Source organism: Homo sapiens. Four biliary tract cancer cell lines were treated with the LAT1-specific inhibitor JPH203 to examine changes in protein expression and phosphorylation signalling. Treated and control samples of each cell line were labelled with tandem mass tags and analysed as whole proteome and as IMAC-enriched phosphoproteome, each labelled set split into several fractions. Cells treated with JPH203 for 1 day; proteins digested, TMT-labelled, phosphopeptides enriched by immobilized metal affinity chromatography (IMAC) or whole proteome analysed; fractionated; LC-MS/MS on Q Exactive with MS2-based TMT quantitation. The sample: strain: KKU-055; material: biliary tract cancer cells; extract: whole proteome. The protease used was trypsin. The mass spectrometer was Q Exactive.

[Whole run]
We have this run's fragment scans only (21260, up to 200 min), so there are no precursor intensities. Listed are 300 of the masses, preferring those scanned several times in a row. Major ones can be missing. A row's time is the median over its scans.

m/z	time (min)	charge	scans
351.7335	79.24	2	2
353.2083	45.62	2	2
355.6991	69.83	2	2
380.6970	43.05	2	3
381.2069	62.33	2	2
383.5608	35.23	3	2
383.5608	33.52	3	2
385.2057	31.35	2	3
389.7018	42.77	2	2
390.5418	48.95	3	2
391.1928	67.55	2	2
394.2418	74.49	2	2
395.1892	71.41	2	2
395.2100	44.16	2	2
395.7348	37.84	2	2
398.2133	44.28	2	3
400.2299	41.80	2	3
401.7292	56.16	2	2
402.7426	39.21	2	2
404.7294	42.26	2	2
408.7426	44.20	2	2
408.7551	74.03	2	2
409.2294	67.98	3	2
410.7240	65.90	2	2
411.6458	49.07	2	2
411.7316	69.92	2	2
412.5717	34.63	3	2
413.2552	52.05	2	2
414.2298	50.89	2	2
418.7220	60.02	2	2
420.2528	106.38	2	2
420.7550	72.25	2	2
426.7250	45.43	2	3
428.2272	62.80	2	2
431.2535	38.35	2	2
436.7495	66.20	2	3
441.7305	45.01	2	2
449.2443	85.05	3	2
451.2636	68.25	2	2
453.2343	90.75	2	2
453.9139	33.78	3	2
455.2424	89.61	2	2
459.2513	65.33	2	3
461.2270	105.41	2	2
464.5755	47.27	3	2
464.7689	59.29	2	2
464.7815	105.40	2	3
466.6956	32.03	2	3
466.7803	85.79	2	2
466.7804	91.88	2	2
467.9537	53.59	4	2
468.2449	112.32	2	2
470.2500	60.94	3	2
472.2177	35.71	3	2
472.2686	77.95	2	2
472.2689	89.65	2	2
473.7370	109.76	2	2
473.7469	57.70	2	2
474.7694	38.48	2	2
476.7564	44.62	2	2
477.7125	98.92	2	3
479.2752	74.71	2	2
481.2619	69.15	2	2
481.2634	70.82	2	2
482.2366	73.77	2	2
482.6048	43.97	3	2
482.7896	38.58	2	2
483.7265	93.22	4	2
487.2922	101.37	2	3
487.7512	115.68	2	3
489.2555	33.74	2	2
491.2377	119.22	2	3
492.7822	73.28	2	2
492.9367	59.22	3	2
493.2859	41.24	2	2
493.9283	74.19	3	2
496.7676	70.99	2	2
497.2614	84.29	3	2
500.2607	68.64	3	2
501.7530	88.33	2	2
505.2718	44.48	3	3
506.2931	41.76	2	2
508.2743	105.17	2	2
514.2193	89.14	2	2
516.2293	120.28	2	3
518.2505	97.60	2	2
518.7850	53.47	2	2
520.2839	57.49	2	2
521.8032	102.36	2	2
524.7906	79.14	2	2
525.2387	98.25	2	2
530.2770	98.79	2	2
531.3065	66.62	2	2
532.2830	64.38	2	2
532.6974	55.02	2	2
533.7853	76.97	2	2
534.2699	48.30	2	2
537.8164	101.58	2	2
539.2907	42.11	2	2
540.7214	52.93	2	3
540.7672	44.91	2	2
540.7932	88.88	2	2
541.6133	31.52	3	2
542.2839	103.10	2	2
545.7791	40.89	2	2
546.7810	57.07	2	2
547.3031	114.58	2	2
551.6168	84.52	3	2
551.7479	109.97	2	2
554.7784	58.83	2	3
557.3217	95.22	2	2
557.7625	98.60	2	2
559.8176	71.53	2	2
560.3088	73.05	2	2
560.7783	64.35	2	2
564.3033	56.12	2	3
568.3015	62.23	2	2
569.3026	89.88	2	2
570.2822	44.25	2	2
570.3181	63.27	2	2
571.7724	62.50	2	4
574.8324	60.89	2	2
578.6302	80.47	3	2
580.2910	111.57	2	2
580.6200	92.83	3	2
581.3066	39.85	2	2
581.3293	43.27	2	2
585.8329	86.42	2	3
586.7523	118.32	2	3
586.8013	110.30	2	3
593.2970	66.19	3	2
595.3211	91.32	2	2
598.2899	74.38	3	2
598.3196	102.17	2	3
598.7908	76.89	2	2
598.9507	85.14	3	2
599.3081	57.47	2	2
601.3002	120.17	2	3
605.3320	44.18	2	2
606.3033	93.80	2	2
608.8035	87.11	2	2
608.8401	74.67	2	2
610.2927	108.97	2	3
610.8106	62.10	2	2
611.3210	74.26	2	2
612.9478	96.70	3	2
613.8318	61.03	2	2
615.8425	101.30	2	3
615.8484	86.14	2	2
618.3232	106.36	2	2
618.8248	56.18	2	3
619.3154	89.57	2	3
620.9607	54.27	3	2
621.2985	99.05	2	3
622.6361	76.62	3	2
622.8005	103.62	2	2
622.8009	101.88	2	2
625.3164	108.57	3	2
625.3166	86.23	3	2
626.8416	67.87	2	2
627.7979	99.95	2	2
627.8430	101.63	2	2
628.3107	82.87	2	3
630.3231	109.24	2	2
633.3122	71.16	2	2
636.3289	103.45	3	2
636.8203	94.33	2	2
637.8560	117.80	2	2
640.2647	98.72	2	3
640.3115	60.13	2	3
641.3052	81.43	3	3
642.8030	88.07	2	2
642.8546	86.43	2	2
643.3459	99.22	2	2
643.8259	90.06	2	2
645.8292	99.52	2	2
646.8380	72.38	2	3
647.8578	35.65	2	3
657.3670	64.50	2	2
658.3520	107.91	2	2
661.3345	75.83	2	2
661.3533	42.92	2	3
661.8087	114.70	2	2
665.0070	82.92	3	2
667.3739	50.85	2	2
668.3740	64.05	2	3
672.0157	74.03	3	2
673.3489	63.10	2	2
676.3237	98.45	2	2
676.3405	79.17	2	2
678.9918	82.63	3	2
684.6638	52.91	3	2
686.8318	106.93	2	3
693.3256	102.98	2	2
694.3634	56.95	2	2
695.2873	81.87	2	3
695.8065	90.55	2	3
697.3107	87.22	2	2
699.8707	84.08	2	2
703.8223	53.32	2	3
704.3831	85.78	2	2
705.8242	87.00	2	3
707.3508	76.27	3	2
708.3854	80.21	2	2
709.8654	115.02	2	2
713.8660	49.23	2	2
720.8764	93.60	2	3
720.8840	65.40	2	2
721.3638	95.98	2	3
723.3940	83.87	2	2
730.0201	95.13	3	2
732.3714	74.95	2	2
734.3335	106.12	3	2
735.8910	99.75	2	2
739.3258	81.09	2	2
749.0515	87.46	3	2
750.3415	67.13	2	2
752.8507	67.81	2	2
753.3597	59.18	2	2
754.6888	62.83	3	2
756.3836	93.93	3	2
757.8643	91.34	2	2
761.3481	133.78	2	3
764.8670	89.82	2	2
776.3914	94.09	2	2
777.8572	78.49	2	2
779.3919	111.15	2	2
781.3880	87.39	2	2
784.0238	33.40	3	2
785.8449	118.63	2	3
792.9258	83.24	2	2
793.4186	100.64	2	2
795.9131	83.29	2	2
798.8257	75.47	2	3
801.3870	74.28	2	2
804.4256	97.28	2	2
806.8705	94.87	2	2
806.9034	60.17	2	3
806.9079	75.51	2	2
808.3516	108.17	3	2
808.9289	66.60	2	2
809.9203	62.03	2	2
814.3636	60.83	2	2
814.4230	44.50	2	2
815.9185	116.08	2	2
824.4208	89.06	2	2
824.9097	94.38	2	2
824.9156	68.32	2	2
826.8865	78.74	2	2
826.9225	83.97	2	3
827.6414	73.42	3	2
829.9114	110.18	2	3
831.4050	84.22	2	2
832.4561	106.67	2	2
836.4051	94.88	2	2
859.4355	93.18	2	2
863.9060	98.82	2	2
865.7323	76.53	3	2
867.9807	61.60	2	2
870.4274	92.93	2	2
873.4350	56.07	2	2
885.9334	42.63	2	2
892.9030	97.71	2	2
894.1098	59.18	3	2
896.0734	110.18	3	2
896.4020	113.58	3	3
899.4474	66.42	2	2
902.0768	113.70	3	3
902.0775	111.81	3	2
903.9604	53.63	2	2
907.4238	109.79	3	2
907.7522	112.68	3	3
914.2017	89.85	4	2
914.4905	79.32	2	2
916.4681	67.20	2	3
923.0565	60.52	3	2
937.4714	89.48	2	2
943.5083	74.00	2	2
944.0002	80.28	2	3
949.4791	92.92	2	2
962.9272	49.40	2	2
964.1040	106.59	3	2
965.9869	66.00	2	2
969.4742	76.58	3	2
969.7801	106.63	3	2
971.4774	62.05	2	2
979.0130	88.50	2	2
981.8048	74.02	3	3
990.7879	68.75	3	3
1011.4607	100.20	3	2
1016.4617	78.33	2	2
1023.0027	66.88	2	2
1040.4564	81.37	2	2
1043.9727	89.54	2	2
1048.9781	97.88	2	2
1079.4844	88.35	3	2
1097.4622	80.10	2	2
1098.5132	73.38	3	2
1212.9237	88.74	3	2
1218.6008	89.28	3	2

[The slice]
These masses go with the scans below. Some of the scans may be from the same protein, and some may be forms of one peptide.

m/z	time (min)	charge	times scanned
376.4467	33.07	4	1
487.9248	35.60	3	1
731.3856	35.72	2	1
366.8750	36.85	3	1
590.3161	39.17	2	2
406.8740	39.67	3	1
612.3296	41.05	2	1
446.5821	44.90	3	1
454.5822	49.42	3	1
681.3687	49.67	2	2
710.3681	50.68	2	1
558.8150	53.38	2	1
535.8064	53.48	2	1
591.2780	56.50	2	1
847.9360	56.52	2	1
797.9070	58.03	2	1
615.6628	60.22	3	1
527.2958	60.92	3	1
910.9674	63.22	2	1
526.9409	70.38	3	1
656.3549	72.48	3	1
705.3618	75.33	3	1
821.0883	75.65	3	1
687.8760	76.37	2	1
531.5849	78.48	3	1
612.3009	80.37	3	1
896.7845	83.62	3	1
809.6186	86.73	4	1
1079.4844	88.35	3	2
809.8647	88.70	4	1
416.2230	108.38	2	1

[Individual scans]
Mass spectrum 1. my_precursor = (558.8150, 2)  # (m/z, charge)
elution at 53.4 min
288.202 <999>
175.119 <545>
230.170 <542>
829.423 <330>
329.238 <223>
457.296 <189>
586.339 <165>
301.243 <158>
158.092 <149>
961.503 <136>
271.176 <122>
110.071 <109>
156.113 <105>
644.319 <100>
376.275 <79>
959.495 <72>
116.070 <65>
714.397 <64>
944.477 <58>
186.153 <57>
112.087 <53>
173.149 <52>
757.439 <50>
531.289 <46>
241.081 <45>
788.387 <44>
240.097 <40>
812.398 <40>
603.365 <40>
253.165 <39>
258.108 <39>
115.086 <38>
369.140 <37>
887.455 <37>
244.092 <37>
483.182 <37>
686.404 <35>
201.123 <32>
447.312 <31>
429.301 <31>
Assigned peaks: y1 +R = 175.119, y2 +L = 288.202, y4 +QD = 531.289, y6 +QE = 788.387, b1 +(tmt)-V = 329.238, b2 +Q = 457.296, b3 +E = 586.339, b4 +Q = 714.397, b5 +D = 829.423, y1-NH3 = 158.092, y2-NH3 = 271.176, b5-NH3 = 812.398, a1 = 301.243, a2 = 429.301, a4 = 686.404, internal QE-H2O = 240.097, internal QD = 244.092, internal QE = 258.108, imm(R-NH3) = 112.087, tag ion = 230.170
Hits:
#1 (tmt)-VQEQDLR | 99%
Source protein: Chromodomain-helicase-DNA-binding protein 1-like (CHD1L, Q86WJ1)

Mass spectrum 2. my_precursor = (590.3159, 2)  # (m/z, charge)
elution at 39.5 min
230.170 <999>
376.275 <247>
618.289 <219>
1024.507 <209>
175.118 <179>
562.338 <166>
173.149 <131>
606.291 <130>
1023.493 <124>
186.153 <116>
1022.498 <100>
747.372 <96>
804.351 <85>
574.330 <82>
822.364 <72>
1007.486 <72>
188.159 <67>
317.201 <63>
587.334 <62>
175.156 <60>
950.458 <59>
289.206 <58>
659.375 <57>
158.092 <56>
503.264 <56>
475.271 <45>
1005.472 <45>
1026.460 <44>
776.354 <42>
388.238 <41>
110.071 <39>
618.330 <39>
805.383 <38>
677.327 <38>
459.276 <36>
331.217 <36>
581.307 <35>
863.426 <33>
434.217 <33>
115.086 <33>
Assigned peaks: y1 +K(tmt) = 376.275, y3 +GE = 562.338, y6 +GED = 863.426, b1 +(tmt)-S = 317.201, b3 +GE = 503.264, b4 +D = 618.289, b6 +GE = 804.351, a1 = 289.206, a3 = 475.271, a6 = 776.354, p-H2O^2+ = 581.307, tag ion = 230.170
Hits:
#1 (tmt)-SGEDGEK(tmt) | 90%
Source protein: Matrin-3 (MATR3, P43243)

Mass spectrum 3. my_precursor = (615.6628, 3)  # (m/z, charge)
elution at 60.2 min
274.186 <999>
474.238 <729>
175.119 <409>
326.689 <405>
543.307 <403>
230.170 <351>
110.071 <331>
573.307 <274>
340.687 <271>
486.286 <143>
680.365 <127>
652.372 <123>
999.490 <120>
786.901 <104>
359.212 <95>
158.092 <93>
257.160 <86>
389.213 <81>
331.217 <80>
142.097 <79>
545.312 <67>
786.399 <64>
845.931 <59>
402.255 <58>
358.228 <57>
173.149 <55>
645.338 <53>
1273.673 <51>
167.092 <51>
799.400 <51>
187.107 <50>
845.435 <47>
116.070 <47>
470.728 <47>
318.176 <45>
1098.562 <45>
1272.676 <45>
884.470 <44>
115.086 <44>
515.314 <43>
Assigned peaks: y1 +R = 175.119, y2 +V = 274.186, y3 +D = 389.213, y9 = 1272.676, b1 +(tmt)-E = 359.212, b2 +D = 474.238, b3 +V = 573.307, b5 +PE = 799.400, b10^2+ = 786.399, y1-NH3 = 158.092, y2-NH3 = 257.160, a1 = 331.217, a3 = 545.312, internal GK(tmt)DD = 645.338, internal PEQGK(tmt)D = 884.470, tag ion = 230.170, b10^2+ isotope = 786.901, y9 isotope = 1273.673
Hits:
#1 (tmt)-EDVPEQGK(tmt)DDVR | 99%
Source protein: Putative E3 ubiquitin-protein ligase UBR7 (UBR7, Q8N806)

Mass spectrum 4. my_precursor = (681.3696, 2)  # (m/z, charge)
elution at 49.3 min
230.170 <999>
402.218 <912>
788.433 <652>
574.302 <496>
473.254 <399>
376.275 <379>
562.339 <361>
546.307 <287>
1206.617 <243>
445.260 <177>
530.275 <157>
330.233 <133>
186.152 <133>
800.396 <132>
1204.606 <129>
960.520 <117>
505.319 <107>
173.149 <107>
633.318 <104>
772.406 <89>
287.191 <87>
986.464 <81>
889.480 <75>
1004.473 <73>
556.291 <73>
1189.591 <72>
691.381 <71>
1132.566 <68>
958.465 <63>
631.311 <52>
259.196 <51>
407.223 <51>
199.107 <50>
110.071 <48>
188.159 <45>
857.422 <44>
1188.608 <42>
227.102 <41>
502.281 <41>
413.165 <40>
Assigned peaks: y1 +K(tmt) = 376.275, y2 +E = 505.319, y3 +G = 562.339, y4 +E = 691.381, y5 +P = 788.433, y6 +T = 889.480, y7 +A = 960.520, b1 +(tmt)-G = 287.191, b2 +D = 402.218, b3 +A = 473.254, b4 +T = 574.302, b6 +PE = 800.396, b7 +G = 857.422, b8 +E = 986.464, b4-H2O = 556.291, a1 = 259.196, a3 = 445.260, a4 = 546.307, a6 = 772.406, a8 = 958.465, internal TP = 199.107, internal PE = 227.102, internal PEGE = 413.165, tag ion = 230.170
Hits:
#1 (tmt)-GDATPEGEK(tmt) | 99%
Source protein: Hypoxia up-regulated protein 1 (HYOU1, Q9Y4L1)

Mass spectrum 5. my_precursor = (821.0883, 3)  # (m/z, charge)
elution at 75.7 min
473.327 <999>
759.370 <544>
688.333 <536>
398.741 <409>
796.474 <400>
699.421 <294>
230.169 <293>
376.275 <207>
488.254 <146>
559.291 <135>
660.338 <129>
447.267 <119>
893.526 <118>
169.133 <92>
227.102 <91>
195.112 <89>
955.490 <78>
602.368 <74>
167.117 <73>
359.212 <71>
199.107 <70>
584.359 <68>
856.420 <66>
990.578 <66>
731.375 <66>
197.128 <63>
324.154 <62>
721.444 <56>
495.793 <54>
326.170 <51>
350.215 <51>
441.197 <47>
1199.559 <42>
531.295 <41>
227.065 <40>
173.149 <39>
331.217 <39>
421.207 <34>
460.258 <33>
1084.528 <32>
Assigned peaks: y1 +K(tmt) = 376.275, y2 +P = 473.327, y3 +E = 602.368, y4 +P = 699.421, y4^2+ = 350.215, y5 +P = 796.474, y5^2+ = 398.741, y6 +P = 893.526, y6^2+ = 447.267, y7 +P = 990.578, y7^2+ = 495.793, b1 +(tmt)-E = 359.212, b2 +E = 488.254, b3 +A = 559.291, b4 +E = 688.333, b5 +A = 759.370, b6 +P = 856.420, b7 +V = 955.490, b8 +E = 1084.528, b9 +D = 1199.559, y3-H2O = 584.359, a1 = 331.217, a2 = 460.258, a3 = 531.295, a4 = 660.338, a5 = 731.375, internal PP-CO = 167.117, internal PV-CO = 169.133, internal PP = 195.112, internal PV = 197.128, internal PE-CO = 199.107, internal PE = 227.102, internal PPE = 324.154, internal PVE = 326.170, internal PPPE = 421.207, internal PVED = 441.197, tag ion = 230.169
Hits:
#1 (tmt)-EEAEAPVEDGSQPPPPEPK(tmt) | 99%
Source protein: Hypoxia up-regulated protein 1 (HYOU1, Q9Y4L1)

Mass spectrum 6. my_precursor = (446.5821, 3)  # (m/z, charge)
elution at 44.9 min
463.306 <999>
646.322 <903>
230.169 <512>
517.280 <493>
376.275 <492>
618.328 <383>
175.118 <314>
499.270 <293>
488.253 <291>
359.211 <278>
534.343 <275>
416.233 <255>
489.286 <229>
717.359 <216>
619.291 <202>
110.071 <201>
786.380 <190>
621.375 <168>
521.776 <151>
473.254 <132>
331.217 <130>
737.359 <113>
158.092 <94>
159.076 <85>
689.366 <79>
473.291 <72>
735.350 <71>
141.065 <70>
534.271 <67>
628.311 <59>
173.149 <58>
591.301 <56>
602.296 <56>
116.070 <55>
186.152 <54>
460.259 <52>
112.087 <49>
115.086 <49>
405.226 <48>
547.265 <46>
Assigned peaks: y1 +K(tmt) = 376.275, y2 +S = 463.306, y3 +A = 534.343, y4 +S = 621.375, b1 +(tmt)-E = 359.211, b2 +G = 416.233, b3 +T = 517.280, b4 +E = 646.322, b5 +A = 717.359, b3-H2O = 499.270, b4-H2O = 628.311, b6-H2O = 786.380, a1 = 331.217, a3 = 489.286, a4 = 618.328, a5 = 689.366, internal GT-H2O = 141.065, internal GT = 159.076, tag ion = 230.169
Hits:
#1 (tmt)-EGTEASASK(tmt) | 99%
Source protein: Signal peptide peptidase (HM13, Q8TCT9)

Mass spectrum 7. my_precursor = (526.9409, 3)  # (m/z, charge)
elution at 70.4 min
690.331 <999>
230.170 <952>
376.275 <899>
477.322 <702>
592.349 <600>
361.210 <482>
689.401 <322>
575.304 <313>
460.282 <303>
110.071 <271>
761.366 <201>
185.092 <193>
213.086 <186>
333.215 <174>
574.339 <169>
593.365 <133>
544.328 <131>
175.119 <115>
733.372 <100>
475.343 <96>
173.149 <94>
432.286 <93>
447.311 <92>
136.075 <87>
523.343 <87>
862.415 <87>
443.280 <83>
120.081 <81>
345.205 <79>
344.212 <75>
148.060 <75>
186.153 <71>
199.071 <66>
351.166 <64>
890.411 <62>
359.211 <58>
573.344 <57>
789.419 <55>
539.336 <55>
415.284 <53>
Assigned peaks: y1 +K(tmt) = 376.275, y2 +T = 477.322, y3 +D = 592.349, y4 +P = 689.401, y4^2+ = 345.205, b1 +(tmt)-M = 361.210, b2 +V = 460.282, b3 +N(deam) = 575.304, b4 +D = 690.331, b5 +A = 761.366, b6 +E = 890.411, y3-H2O = 574.339, a1 = 333.215, a2 = 432.286, a5 = 733.372, a6 = 862.415, internal PD-CO = 185.092, internal PD = 213.086, tag ion = 230.170
Hits:
#1 (tmt)-MVN(deam)DAEPDTK(tmt) | 99%
Source protein: ATP-dependent RNA helicase DDX18 (DDX18, Q9NVP1)

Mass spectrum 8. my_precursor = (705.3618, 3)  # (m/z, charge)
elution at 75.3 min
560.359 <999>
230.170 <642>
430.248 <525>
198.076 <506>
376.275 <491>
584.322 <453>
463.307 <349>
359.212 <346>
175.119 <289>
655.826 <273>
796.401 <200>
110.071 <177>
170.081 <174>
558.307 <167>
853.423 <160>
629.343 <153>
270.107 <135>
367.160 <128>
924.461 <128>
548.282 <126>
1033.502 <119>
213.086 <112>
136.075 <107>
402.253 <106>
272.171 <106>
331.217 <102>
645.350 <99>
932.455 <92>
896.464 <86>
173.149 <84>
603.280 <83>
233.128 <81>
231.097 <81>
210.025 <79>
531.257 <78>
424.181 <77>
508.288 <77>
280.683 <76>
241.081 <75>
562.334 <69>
Assigned peaks: y1 +K(tmt) = 376.275, y2 +S = 463.307, y3 +P = 560.359, y3^2+ = 280.683, b1 +(tmt)-E = 359.212, b2 +A = 430.248, b4 +PG = 584.322, b6 +PN(deam) = 796.401, b7 +G = 853.423, b8 +A = 924.461, y3-NH3^2+ = 272.171, a1 = 331.217, a2 = 402.253, a8 = 896.464, internal PN(deam) = 213.086, internal TE = 231.097, internal GPN(deam) = 270.107, internal PGPN(deam) = 367.160, internal PGPN(deam)G = 424.181, tag ion = 230.170
Hits:
#1 (tmt)-EAPGPN(deam)GATEEDGVPSK(tmt) | 98%
Source protein: Choline-phosphate cytidylyltransferase A (PCYT1A, P49585)

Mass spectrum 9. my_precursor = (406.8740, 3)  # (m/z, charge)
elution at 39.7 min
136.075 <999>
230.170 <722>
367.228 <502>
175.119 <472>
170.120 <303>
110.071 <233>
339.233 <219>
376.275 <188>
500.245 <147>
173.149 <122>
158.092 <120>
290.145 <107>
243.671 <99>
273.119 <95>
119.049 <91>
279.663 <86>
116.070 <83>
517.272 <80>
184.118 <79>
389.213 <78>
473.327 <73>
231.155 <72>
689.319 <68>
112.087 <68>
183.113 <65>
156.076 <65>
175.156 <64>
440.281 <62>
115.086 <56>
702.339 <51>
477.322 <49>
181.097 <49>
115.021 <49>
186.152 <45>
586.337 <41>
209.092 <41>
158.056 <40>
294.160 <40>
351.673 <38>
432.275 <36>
Assigned peaks: y1 +R = 175.119, y2 +D = 290.145, y3 +V = 389.213, y4 +Q = 517.272, y6 +GD = 689.319, b1 +(tmt)-H = 367.228, b1^2+ = 184.118, b3^2+ +YG = 294.160, b4 +D = 702.339, b4^2+ = 351.673, y1-NH3 = 158.092, y2-NH3 = 273.119, y4-NH3 = 500.245, a1 = 339.233, imm(H) = 110.071, imm(R-NH3) = 112.087, imm(Y) = 136.075, tag ion = 230.170
Hits:
#1 (tmt)-HYGDQVDR | 99%
Source protein: Zinc phosphodiesterase ELAC protein 2 (ELAC2, Q9BQ52)

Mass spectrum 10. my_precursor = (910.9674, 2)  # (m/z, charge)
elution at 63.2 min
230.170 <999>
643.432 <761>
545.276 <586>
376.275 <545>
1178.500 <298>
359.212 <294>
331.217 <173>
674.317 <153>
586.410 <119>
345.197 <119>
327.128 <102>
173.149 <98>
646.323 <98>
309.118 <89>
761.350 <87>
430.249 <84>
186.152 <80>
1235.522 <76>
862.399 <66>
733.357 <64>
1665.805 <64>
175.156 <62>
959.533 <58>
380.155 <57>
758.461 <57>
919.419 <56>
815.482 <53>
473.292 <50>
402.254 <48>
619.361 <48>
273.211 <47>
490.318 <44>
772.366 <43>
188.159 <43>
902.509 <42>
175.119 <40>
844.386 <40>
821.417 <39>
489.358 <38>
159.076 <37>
Assigned peaks: y1 +K(tmt) = 376.275, y2 +I = 489.358, y3 +P = 586.410, y4 +G = 643.432, y5 +D = 758.461, y6 +G = 815.482, y7 +S = 902.509, y8 +G = 959.533, b1 +(tmt)-E = 359.212, b2 +A = 430.249, b3 +D = 545.276, b4 +E = 674.317, b5 +S = 761.350, b6 +T = 862.399, b7 +G = 919.419, b10 +SGD = 1178.500, b11 +G = 1235.522, b6-H2O = 844.386, a1 = 331.217, a2 = 402.254, a4 = 646.323, a5 = 733.357, internal TG = 159.076, internal GDGP = 327.128, tag ion = 230.170
Hits:
#1 (tmt)-EADESTGSGDGPIK(tmt) | 99%
Source protein: Calmegin (CLGN, O14967)

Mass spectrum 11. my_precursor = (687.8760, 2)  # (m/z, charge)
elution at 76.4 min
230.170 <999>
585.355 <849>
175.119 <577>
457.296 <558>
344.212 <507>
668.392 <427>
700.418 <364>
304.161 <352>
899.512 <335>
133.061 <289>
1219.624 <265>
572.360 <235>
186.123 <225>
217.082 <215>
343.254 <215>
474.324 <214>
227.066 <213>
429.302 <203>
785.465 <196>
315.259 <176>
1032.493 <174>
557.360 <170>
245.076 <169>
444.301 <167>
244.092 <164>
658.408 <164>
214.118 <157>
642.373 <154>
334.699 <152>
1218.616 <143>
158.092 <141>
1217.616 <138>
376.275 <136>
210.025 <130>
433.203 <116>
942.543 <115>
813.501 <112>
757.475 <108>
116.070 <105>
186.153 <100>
Assigned peaks: y1 +R = 175.119, y2 +E = 304.161, y3 +E = 433.203, y8 = 1032.493, b1 +(tmt)-L = 343.254, b2 +T = 444.301, b3 +Q = 572.360, b4 +Q = 700.418, b5 +L = 813.501, b6 +E = 942.543, y1-NH3 = 158.092, a1 = 315.259, tag ion = 230.170
Hits:
#1 (tmt)-LTQQLEEER | 99%
Source protein: Shootin-1 (SHTN1, A0MZ66)

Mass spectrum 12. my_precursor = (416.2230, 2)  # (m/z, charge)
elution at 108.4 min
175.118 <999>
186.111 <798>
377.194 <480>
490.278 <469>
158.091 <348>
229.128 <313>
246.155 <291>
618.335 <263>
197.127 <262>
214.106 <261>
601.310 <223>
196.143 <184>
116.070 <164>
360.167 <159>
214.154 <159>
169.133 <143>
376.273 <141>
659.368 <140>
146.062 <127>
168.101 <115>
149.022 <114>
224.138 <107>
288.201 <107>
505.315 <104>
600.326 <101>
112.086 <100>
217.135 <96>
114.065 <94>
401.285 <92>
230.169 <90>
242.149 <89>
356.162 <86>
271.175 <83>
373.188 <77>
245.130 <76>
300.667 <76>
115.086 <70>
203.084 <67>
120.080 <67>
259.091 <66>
Assigned peaks: none
Hits: unidentified

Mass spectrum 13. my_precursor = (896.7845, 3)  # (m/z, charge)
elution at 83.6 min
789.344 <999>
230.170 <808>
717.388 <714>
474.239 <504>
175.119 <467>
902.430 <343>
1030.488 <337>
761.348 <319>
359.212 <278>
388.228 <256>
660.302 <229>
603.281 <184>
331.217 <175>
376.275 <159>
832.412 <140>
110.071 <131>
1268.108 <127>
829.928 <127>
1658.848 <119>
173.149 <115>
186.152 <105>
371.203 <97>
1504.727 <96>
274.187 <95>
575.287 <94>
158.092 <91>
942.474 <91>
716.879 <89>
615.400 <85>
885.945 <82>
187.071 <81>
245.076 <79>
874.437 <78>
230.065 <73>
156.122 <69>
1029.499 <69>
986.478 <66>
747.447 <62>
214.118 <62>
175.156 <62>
Assigned peaks: y1 +R = 175.119, y2 +V = 274.187, y3 +N = 388.228, y6 +SIE = 717.388, y7 +D = 832.412, y10^2+ +NK(tmt)E = 716.879, y12 +PE = 1658.848, y12^2+ = 829.928, b1 +(tmt)-E = 359.212, b2 +D = 474.239, b3 +E = 603.281, b4 +G = 660.302, b5 +E = 789.344, b6 +I = 902.430, b7 +Q = 1030.488, b13^2+ = 986.478, y1-NH3 = 158.092, y3-NH3 = 371.203, a1 = 331.217, a3 = 575.287, a5 = 761.348, a6 = 874.437, internal EG = 187.071, internal NV = 214.118, internal DE = 245.076, internal PENK(tmt)ED = 942.474, tag ion = 230.170
Hits:
#1 (tmt)-EDEGEIQPENK(tmt)EDSIENVR | 99%
Source protein: Shootin-1 (SHTN1, A0MZ66)

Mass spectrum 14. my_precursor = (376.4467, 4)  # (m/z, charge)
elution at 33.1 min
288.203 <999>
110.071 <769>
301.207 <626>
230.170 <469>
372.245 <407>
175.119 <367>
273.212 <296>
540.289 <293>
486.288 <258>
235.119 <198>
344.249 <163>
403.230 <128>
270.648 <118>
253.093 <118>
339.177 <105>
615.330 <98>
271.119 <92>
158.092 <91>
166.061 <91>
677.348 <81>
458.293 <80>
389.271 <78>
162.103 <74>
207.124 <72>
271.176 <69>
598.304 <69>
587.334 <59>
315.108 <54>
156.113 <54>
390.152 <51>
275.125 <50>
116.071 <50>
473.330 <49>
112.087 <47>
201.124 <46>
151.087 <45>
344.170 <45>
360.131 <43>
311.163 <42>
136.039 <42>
Assigned peaks: y1 +R = 175.119, y2 +I = 288.203, y3 +D = 403.230, y4 +H = 540.289, y4^2+ = 270.648, y5 +H = 677.348, y5^2+ = 339.177, b1 +(tmt)-A = 301.207, b2 +A = 372.245, b3 +N = 486.288, b4 +E = 615.330, y1-NH3 = 158.092, y2-NH3 = 271.176, b4-NH3 = 598.304, a1 = 273.212, a2 = 344.249, a3 = 458.293, a4 = 587.334, internal PH-CO = 207.124, internal PH = 235.119, internal HD = 253.093, internal HH = 275.125, internal HHD = 390.152, imm(H) = 110.071, imm(R-NH3) = 112.087, tag ion = 230.170
Hits:
#1 (tmt)-AANENPHHDIR | 99%
Source protein: Zinc finger CCHC domain-containing protein 7 (ZCCHC7, Q8N3Z6)

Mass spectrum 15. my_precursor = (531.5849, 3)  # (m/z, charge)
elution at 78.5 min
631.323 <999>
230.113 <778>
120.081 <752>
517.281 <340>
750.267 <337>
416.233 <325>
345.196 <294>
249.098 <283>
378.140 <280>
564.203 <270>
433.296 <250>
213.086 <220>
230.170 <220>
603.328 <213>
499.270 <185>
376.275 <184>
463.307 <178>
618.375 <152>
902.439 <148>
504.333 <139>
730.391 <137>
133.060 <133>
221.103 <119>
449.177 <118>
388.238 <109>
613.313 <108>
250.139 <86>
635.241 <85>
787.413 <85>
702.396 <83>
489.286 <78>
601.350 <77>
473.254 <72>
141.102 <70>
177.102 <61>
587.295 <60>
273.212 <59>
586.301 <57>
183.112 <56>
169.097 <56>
Assigned peaks: y1 +N = 133.060, y2 +P = 230.113, b1 +(tmt)-D = 345.196, b2 +A = 416.233, b3 +T = 517.281, b4 +N = 631.323, b5 +V = 730.391, b6 +G = 787.413, b7 +D = 902.439, y2-NH3 = 213.086, b3-H2O = 499.270, b4-H2O = 613.313, a2 = 388.238, a3 = 489.286, a4 = 603.328, a5 = 702.396, internal AP-CO = 141.102, internal AP = 169.097, imm(F) = 120.081, tag ion = 230.170
Hits:
#1 (tmt)-DATNVGDEGGFAPN | 99%
Source protein: Alpha-enolase (ENO1, P06733) (or a close relative)

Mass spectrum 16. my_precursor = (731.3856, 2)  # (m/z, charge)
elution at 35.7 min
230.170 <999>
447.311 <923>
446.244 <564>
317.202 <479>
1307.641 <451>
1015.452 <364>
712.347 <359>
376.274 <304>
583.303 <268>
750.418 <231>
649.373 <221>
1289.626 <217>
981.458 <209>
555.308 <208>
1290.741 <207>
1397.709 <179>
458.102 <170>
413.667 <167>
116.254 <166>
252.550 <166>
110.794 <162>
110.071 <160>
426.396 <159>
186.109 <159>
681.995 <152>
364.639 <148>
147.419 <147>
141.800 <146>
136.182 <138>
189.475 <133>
Assigned peaks: y1 +K(tmt) = 376.274, y2 +A = 447.311, y4 +SD = 649.373, y5 +T = 750.418, b1 +(tmt)-S = 317.202, b2 +E = 446.244, b3 +H = 583.303, b4 +E = 712.347, b7 +TSD = 1015.452, a3 = 555.308, imm(H) = 110.071, tag ion = 230.170
Hits:
#1 (tmt)-SEHETSDAK(tmt) | 99%
Source protein: Ubiquitin carboxyl-terminal hydrolase 8 (USP8, P40818)

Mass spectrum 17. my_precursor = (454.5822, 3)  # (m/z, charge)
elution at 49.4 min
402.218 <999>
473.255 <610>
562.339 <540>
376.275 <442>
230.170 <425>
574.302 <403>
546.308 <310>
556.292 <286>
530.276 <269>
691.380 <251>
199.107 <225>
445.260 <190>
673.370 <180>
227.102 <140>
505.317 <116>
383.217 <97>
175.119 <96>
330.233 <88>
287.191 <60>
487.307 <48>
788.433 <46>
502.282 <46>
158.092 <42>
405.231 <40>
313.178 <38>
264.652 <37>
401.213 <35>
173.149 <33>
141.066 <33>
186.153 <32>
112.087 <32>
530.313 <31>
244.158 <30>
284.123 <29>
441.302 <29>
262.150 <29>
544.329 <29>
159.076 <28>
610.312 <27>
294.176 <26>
The same neutral mass as scan 4, in a different charge state and at about the same time. The peaks in common include that scan's b2, b3, b4, y1, y2, y3, y4 and y5.
Assigned peaks: y1 +K(tmt) = 376.275, y2 +E = 505.317, y3 +G = 562.339, y4 +E = 691.380, y5 +P = 788.433, b1 +(tmt)-G = 287.191, b2 +D = 402.218, b3 +A = 473.255, b4 +T = 574.302, y2-H2O = 487.307, y2-H2O^2+ = 244.158, y3-H2O = 544.329, y4-H2O = 673.370, b4-H2O = 556.292, a3 = 445.260, a4 = 546.308, internal TP = 199.107, internal PE = 227.102, internal PEG = 284.123, tag ion = 230.170
Hits:
#1 (tmt)-GDATPEGEK(tmt) | 99%
Source protein: Hypoxia up-regulated protein 1 (HYOU1, Q9Y4L1)

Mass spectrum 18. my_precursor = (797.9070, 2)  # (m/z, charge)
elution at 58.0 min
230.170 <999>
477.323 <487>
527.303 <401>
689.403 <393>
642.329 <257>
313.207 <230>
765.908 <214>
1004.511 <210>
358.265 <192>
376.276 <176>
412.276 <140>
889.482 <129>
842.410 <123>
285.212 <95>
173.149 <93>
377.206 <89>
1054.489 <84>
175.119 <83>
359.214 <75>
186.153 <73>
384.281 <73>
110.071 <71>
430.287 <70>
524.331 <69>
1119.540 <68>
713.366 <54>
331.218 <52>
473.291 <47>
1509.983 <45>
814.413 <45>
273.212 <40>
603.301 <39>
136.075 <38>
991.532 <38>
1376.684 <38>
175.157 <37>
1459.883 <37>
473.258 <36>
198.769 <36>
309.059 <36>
Against scan 7, the neutral mass is about 16.00 Da heavier. Shared peaks include that scan's y1, y2 and y4. Moved by the same mass: scan 7's b1 to 377.206.
Assigned peaks: y1 +K(tmt) = 376.276, y2 +T = 477.323, y4 +PD = 689.403, y6 +AE = 889.482, y7 +D = 1004.511, y8 +N(deam) = 1119.540, b1 +(tmt)-M(ox) = 377.206, y1-H2O = 358.265, b2-CH4SO = 412.276, b3-CH4SO = 527.303, b4-CH4SO = 642.329, b5-CH4SO = 713.366, b6-CH4SO = 842.410, b8-CH4SO = 1054.489, p-CH4SO^2+ = 765.908, tag ion = 230.170
Hits:
#1 (tmt)-M(ox)VN(deam)DAEPDTK(tmt) | 99%
Source protein: ATP-dependent RNA helicase DDX18 (DDX18, Q9NVP1)

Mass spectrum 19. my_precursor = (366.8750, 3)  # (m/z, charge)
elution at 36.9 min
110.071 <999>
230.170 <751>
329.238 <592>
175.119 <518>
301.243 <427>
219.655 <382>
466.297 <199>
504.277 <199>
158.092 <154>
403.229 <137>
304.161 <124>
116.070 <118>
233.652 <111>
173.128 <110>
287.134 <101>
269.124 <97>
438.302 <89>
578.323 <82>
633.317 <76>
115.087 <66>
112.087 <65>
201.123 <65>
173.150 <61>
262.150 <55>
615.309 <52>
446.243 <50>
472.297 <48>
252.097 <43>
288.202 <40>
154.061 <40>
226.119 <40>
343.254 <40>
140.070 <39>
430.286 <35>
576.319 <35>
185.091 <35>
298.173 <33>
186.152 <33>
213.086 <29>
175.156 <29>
Assigned peaks: y1 +R = 175.119, y2 +E = 304.161, y3 +V = 403.229, y4 +T = 504.277, y5 +E = 633.317, b1 +(tmt)-V = 329.238, b2 +H = 466.297, b2^2+ = 233.652, b3^2+ +E = 298.173, y1-NH3 = 158.092, y2-NH3 = 287.134, y5-H2O = 615.309, a1 = 301.243, a2 = 438.302, internal TV-CO = 173.128, internal TV = 201.123, imm(H) = 110.071, imm(R-NH3) = 112.087, tag ion = 230.170
Hits:
#1 (tmt)-VHETVER | 99%
Source protein: Integrator complex subunit 11 (INTS11, Q5TA45)

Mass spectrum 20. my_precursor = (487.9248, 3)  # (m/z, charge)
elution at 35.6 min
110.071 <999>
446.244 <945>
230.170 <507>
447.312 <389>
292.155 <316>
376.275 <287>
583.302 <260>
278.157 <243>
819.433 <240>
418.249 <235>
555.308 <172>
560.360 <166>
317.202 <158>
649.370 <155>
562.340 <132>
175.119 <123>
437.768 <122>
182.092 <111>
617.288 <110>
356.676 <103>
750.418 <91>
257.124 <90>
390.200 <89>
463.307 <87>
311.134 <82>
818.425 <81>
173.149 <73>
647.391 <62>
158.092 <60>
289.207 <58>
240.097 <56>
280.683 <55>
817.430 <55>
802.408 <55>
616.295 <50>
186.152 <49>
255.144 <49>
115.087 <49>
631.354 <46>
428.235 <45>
The same neutral mass as scan 16, at another charge and at about the same time. The peaks in common include scan 16's b1, b2, b3, y1, y2, y4 and y5.
Assigned peaks: y1 +K(tmt) = 376.275, y2 +A = 447.312, y3 +D = 562.340, y4 +S = 649.370, y5 +T = 750.418, b1 +(tmt)-S = 317.202, b2 +E = 446.244, b3 +H = 583.302, b3^2+ = 292.155, b4^2+ +E = 356.676, y4-H2O = 631.354, b2-H2O = 428.235, a1 = 289.207, a2 = 418.249, a3 = 555.308, imm(H) = 110.071, tag ion = 230.170
Hits:
#1 (tmt)-SEHETSDAK(tmt) | 99%
Source protein: Ubiquitin carboxyl-terminal hydrolase 8 (USP8, P40818)

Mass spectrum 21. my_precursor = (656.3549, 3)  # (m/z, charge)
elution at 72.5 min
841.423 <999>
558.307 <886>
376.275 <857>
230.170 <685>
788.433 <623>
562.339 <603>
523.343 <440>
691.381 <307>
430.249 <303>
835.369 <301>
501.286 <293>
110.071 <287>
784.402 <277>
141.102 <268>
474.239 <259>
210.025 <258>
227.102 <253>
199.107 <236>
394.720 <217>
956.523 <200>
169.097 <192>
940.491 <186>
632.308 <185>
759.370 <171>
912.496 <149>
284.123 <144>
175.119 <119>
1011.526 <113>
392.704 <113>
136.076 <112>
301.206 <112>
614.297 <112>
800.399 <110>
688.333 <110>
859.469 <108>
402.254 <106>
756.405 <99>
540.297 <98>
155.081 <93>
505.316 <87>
Assigned peaks: y1 +K(tmt) = 376.275, y2 +E = 505.316, y3 +G = 562.339, y4 +E = 691.381, y5 +P = 788.433, y5^2+ = 394.720, y6 +A = 859.469, y7 +P = 956.523, b1 +(tmt)-A = 301.206, b2 +E = 430.249, b3 +A = 501.286, b4 +G = 558.307, b6 +PE = 784.402, b7 +G = 841.423, b8 +V = 940.491, b9 +A = 1011.526, b4-H2O = 540.297, a2 = 402.254, a6 = 756.405, a8 = 912.496, internal AP-CO = 141.102, internal GP = 155.081, internal AP = 169.097, internal PE-CO = 199.107, internal PE = 227.102, internal GPE = 284.123, tag ion = 230.170
Hits:
#1 (tmt)-AEAGPEGVAPAPEGEK(tmt) | 99%
Source protein: Hypoxia up-regulated protein 1 (HYOU1, Q9Y4L1)

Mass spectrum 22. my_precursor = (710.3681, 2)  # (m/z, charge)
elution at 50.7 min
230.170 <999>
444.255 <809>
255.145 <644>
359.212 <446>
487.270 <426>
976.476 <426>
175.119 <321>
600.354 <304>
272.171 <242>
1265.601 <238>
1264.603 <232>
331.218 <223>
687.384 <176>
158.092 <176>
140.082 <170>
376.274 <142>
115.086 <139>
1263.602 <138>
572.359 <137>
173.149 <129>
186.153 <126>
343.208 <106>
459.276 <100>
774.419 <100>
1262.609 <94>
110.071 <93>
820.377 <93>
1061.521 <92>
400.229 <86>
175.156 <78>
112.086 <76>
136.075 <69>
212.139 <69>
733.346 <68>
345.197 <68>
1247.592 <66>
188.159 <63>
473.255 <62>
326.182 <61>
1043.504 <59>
Assigned peaks: y1 +R = 175.119, y2 +P = 272.171, y3 +A = 343.208, y4 +T = 444.255, y7 +SSD = 733.346, y8 +S = 820.377, y10 +QL = 1061.521, b1 +(tmt)-E = 359.212, b2 +Q = 487.270, b3 +L = 600.354, b4 +S = 687.384, b5 +S = 774.419, b7 +SD = 976.476, y1-NH3 = 158.092, y2-NH3 = 255.145, y3-NH3 = 326.182, y10-H2O = 1043.504, a1 = 331.218, a2 = 459.276, a3 = 572.359, imm(R-NH3) = 112.086, tag ion = 230.170
Hits:
#1 (tmt)-EQLSSSDTAPR | 99%
Source protein: Basic helix-loop-helix ARNT-like protein 1 (BMAL1, O00327)

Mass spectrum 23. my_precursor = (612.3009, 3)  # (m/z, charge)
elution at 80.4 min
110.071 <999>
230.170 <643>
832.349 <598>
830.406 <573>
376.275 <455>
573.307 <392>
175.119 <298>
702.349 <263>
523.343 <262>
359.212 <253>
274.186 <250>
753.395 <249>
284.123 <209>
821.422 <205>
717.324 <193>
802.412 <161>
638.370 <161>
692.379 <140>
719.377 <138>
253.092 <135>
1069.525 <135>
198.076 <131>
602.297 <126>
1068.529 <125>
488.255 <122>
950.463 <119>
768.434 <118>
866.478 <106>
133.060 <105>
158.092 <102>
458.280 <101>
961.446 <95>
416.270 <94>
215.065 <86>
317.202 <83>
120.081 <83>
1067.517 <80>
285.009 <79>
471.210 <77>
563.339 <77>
Assigned peaks: y1 +K(tmt) = 376.275, y2 +F = 523.343, y3 +D = 638.370, y4 +D = 753.395, y5 +L = 866.478, b1 +(tmt)-E = 359.212, b2 +E = 488.255, b3 +N = 602.297, b4 +N(deam) = 717.324, b5 +D = 832.349, internal DH = 253.092, imm(H) = 110.071, imm(F) = 120.081, tag ion = 230.170
Hits:
#1 (tmt)-EENN(deam)DHLDDFK(tmt) | 98%
Source protein: Ubiquitin carboxyl-terminal hydrolase 8 (USP8, P40818)

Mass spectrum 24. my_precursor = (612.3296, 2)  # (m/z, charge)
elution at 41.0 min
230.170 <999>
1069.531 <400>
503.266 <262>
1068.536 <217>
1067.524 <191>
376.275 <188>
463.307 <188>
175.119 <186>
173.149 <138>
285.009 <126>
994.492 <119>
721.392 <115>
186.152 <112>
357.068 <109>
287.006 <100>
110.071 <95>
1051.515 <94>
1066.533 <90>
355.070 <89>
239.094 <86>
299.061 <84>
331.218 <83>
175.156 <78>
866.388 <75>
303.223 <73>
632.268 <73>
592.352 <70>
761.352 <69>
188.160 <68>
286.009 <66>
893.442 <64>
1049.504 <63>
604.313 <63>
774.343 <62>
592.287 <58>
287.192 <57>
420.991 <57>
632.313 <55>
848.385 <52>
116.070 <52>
Assigned peaks: y1 +K(tmt) = 376.275, y2 +S = 463.307, y3 +E = 592.352, y4 +E = 721.392, y6 +GD = 893.442, b1 +(tmt)-T = 331.218, b3 +GD = 503.266, b4 +E = 632.313, b5 +E = 761.352, b6 +S = 848.385, a1 = 303.223, a4 = 604.313, tag ion = 230.170
Hits:
#1 (tmt)-TGDEESK(tmt) | 99%
Source protein: ATPase family AAA domain-containing protein 5 (ATAD5, Q96QE3)

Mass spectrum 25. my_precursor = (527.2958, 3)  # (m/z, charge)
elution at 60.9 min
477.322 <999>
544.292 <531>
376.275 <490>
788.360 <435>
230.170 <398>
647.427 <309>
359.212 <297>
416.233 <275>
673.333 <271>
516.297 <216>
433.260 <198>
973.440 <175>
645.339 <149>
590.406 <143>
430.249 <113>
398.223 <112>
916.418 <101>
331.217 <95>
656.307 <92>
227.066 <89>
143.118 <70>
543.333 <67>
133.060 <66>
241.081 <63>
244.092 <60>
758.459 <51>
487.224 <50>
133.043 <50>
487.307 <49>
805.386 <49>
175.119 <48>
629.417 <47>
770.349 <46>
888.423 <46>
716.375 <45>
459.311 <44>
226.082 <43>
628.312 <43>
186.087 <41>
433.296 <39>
Assigned peaks: none
Hits: no confident match

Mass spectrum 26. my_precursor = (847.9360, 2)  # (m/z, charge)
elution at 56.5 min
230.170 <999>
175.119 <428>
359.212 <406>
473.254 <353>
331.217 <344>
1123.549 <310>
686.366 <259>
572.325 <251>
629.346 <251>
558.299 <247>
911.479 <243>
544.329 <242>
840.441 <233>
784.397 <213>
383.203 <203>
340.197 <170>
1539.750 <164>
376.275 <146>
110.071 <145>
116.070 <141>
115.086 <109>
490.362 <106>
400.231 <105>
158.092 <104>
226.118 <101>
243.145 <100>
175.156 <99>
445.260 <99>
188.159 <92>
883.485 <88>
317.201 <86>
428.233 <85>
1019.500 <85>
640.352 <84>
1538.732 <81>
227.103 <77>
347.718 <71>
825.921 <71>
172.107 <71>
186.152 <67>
Assigned peaks: y1 +R = 175.119, y4 +PAG = 400.231, y6 +GT = 558.299, y8 +PE = 784.397, y13 = 1123.549, b1 +(tmt)-E = 359.212, b2 +N = 473.254, b3 +V = 572.325, b4 +G = 629.346, b5 +G = 686.366, b7 +PG = 840.441, b8 +A = 911.479, y1-NH3 = 158.092, y4-NH3 = 383.203, a1 = 331.217, a2 = 445.260, a3 = 544.329, a8 = 883.485, internal PGA = 226.118, internal PE = 227.103, tag ion = 230.170
Hits:
#1 (tmt)-ENVGGPGAPEGTPAGR | 99%
Source protein: BRD4-interacting chromatin-remodeling complex-associated protein (BICRA, Q9NZM4)

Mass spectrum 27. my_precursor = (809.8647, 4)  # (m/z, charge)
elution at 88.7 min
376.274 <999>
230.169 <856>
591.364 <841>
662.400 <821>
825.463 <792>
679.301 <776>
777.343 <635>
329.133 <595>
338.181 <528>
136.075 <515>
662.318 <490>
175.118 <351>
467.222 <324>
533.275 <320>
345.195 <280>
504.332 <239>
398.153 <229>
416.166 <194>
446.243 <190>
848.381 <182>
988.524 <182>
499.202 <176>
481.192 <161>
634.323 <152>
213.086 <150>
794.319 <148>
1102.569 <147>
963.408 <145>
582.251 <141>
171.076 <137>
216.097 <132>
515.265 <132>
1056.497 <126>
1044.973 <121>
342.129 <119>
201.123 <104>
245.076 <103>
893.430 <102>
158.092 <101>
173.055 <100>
Assigned peaks: y1 +R = 175.118, y2 +Y = 338.181, y3 +E = 467.222, y4 +D = 582.251, y5 +P = 679.301, y7 +TI = 893.430, y8 +Y = 1056.497, y15^2+ = 1044.973, b1 +(tmt)-D = 345.195, b2 +T = 446.243, b3 +S = 533.275, b4 +E = 662.318, b5 +N(deam) = 777.343, b6 +A = 848.381, b7 +D = 963.408, y1-NH3 = 158.092, b3-H2O = 515.265, a4 = 634.323, internal DG = 173.055, internal PD = 213.086, internal QS = 216.097, internal EN(deam) = 245.076, internal PDE = 342.129, imm(Y) = 136.075, tag ion = 230.169
Hits:
#1 (tmt)-DTSEN(deam)ADGQSDENK(tmt)DDYTIPDEYR | 99%
Source protein: Matrin-3 (MATR3, P43243)

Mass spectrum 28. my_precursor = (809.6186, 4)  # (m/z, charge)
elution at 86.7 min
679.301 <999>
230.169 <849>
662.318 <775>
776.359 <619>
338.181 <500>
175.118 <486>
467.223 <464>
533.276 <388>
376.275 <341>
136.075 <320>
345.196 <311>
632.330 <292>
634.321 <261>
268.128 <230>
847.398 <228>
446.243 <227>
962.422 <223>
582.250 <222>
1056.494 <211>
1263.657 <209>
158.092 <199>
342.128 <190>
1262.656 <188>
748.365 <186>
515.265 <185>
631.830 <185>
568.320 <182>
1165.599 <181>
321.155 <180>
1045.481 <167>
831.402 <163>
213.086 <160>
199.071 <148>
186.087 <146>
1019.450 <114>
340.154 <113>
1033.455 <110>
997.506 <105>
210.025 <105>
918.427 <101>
Compared with scan 27, the neutral mass is about 0.98 Da lighter. Recurring here: that scan's b3, b4, y1, y2, y3, y4, y5 and y8. Shifted by that mass: scan 27's b5 to 776.359, b6 to 847.398, b7 to 962.422.
Assigned peaks: y1 +R = 175.118, y2 +Y = 338.181, y3 +E = 467.223, y4 +D = 582.250, y5 +P = 679.301, y5^2+ = 340.154, y8 +YTI = 1056.494, b1 +(tmt)-D = 345.196, b2 +T = 446.243, b3 +S = 533.276, b4 +E = 662.318, b5 +N = 776.359, b6 +A = 847.398, b7 +D = 962.422, b8 +G = 1019.450, y1-NH3 = 158.092, y2-NH3 = 321.155, b3-H2O = 515.265, a4 = 634.321, a5 = 748.365, internal NA = 186.087, internal PD = 213.086, internal PDE = 342.128, imm(Y) = 136.075, tag ion = 230.169
Hits:
#1 (tmt)-DTSENADGQSDENK(tmt)DDYTIPDEYR | 99%
Source protein: Matrin-3 (MATR3, P43243)

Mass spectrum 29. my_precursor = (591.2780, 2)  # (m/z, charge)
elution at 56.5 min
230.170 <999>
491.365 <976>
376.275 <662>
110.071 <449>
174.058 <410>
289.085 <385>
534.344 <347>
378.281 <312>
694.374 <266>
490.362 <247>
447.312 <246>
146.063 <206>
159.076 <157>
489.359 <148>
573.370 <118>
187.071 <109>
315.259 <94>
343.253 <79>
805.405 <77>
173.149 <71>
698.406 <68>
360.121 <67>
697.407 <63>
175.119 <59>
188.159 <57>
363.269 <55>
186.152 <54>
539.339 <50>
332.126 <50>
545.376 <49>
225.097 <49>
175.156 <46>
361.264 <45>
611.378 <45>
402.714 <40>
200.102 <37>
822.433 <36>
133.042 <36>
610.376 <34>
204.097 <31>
Assigned peaks: y1 +K(tmt) = 376.275, y2 +A = 447.312, y3 +S = 534.344, y4 +C(cam) = 694.374, y5 +Q = 822.433, b1 +(ac)-M = 174.058, b2 +D = 289.085, b3 +A = 360.121, y5-NH3 = 805.405, y5-H2O^2+ = 402.714, a1 = 146.063, a3 = 332.126, imm(C(cam)) = 133.042, tag ion = 230.170
Hits:
#1 (ac)-MDAQC(cam)SAK(tmt) | 99%
Source protein: Choline-phosphate cytidylyltransferase A (PCYT1A, P49585)

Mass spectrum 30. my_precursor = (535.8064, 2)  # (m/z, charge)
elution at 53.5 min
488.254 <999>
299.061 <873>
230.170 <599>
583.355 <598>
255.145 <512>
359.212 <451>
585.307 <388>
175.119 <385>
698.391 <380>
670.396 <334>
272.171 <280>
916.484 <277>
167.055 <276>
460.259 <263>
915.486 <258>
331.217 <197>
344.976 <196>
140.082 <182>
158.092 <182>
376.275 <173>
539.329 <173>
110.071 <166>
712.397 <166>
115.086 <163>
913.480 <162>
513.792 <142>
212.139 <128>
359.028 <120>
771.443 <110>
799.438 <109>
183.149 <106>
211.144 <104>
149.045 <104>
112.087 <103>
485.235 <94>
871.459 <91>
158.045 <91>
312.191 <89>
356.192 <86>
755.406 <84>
Assigned peaks: y1 +R = 175.119, y2 +P = 272.171, y5 +PLT = 583.355, y6 +E = 712.397, b1 +(tmt)-E = 359.212, b2 +E = 488.254, b3 +P = 585.307, b4 +L = 698.391, b5 +T = 799.438, y1-NH3 = 158.092, y2-NH3 = 255.145, y3-NH3 = 356.192, a1 = 331.217, a2 = 460.259, a4 = 670.396, a5 = 771.443, internal PL-CO = 183.149, internal PL = 211.144, internal PLT = 312.191, imm(R-NH3) = 112.087, tag ion = 230.170
Hits:
#1 (tmt)-EEPLTPR | 99%
Source protein: Phosphatidylinositol 3,4,5-trisphosphate 5-phosphatase 2 (INPPL1, O15357)

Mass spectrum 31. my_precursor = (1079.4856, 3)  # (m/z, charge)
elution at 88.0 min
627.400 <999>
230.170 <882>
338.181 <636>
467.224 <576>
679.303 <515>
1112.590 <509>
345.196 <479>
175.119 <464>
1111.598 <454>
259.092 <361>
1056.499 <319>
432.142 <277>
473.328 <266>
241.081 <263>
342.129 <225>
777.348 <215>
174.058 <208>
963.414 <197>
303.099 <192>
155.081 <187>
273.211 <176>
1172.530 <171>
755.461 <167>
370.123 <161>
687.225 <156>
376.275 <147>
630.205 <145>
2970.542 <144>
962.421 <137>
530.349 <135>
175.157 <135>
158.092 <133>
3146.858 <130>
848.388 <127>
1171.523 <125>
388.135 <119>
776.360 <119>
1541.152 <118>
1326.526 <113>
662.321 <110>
The same neutral mass as scan 27, in a different charge state. Shared peaks include that scan's b5, b6, b7, y1, y2, y3, y5 and y8.
Assigned peaks: y1 +R = 175.119, y2 +Y = 338.181, y3 +E = 467.224, y5 +PD = 679.303, y8 +YTI = 1056.499, y9 +D = 1171.523, b1 +(tmt)-D = 345.196, b4 +TSE = 662.321, b5 +N(deam) = 777.348, b6 +A = 848.388, b7 +D = 963.414, y1-NH3 = 158.092, internal PDE = 342.129, tag ion = 230.170, y9 isotope = 1172.530
Hits:
#1 (tmt)-DTSEN(deam)ADGQSDENK(tmt)DDYTIPDEYR | 95%
Source protein: Matrin-3 (MATR3, P43243)

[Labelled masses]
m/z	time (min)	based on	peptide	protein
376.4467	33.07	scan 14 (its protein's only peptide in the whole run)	(tmt)-AANENPHHDIR	ZCCHC7 (rests on one peptide)
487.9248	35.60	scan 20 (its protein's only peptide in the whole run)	(tmt)-SEHETSDAK(tmt)	USP8 (rests on one peptide)
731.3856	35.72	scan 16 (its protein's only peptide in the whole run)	(tmt)-SEHETSDAK(tmt)	USP8 (rests on one peptide)
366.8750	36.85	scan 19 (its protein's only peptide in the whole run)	(tmt)-VHETVER	INTS11 (rests on one peptide)
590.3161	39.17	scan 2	(tmt)-SGEDGEK(tmt)	MATR3
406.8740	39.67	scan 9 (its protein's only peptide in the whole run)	(tmt)-HYGDQVDR	ELAC2 (rests on one peptide)
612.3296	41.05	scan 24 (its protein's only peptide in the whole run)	(tmt)-TGDEESK(tmt)	ATAD5 (rests on one peptide)
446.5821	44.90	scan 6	(tmt)-EGTEASASK(tmt)	HM13
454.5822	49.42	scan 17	(tmt)-GDATPEGEK(tmt)	HYOU1
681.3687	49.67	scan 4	(tmt)-GDATPEGEK(tmt)	HYOU1
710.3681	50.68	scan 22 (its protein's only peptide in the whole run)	(tmt)-EQLSSSDTAPR	BMAL1 (rests on one peptide)
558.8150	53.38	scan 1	(tmt)-VQEQDLR	CHD1L
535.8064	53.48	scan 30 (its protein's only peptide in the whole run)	(tmt)-EEPLTPR	INPPL1 (rests on one peptide)
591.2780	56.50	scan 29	(ac)-MDAQC(cam)SAK(tmt)	PCYT1A
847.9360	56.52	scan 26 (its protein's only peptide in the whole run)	(tmt)-ENVGGPGAPEGTPAGR	BICRA (rests on one peptide)
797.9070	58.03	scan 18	(tmt)-M(ox)VN(deam)DAEPDTK(tmt)	DDX18
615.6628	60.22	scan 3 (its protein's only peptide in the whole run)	(tmt)-EDVPEQGK(tmt)DDVR	UBR7 (rests on one peptide)
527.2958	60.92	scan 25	unlabelled	-
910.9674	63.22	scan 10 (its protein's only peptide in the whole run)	(tmt)-EADESTGSGDGPIK(tmt)	CLGN (rests on one peptide)
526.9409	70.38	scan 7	(tmt)-MVN(deam)DAEPDTK(tmt)	DDX18
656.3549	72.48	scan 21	(tmt)-AEAGPEGVAPAPEGEK(tmt)	HYOU1
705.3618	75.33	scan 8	(tmt)-EAPGPN(deam)GATEEDGVPSK(tmt)	PCYT1A
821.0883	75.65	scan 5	(tmt)-EEAEAPVEDGSQPPPPEPK(tmt)	HYOU1
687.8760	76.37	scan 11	(tmt)-LTQQLEEER	SHTN1
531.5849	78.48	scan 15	(tmt)-DATNVGDEGGFAPN	ENO1 (or a close relative)
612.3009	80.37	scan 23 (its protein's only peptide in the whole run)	(tmt)-EENN(deam)DHLDDFK(tmt)	USP8 (rests on one peptide)
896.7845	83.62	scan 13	(tmt)-EDEGEIQPENK(tmt)EDSIENVR	SHTN1
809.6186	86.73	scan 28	(tmt)-DTSENADGQSDENK(tmt)DDYTIPDEYR	MATR3
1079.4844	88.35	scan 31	(tmt)-DTSEN(deam)ADGQSDENK(tmt)DDYTIPDEYR	MATR3
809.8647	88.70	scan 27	(tmt)-DTSEN(deam)ADGQSDENK(tmt)DDYTIPDEYR	MATR3
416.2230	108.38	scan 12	unlabelled	-

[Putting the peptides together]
- Scans 2, 27, 28 and 31: 2 peptides of Matrin-3 (MATR3, P43243). These scans cover residues 631-637 and 757-780 of its 847 residues.
- Scans 4, 5, 17 and 21: 3 peptides of Hypoxia up-regulated protein 1 (HYOU1, Q9Y4L1). These scans cover residues 624-651 and 670-685 of its 999 residues.
- Scans 8 and 29: 2 peptides of Choline-phosphate cytidylyltransferase A (PCYT1A, P49585). These scans cover residues 1-8 and 17-33 of its 367 residues.
- Scans 11 and 13: 2 peptides of Shootin-1 (SHTN1, A0MZ66). These scans cover residues 272-280 and 606-624 of its 631 residues.
- Scans 16, 20 and 23: 2 peptides of Ubiquitin carboxyl-terminal hydrolase 8 (USP8, P40818). These scans cover residues 557-565 and 895-905 of its 1118 residues.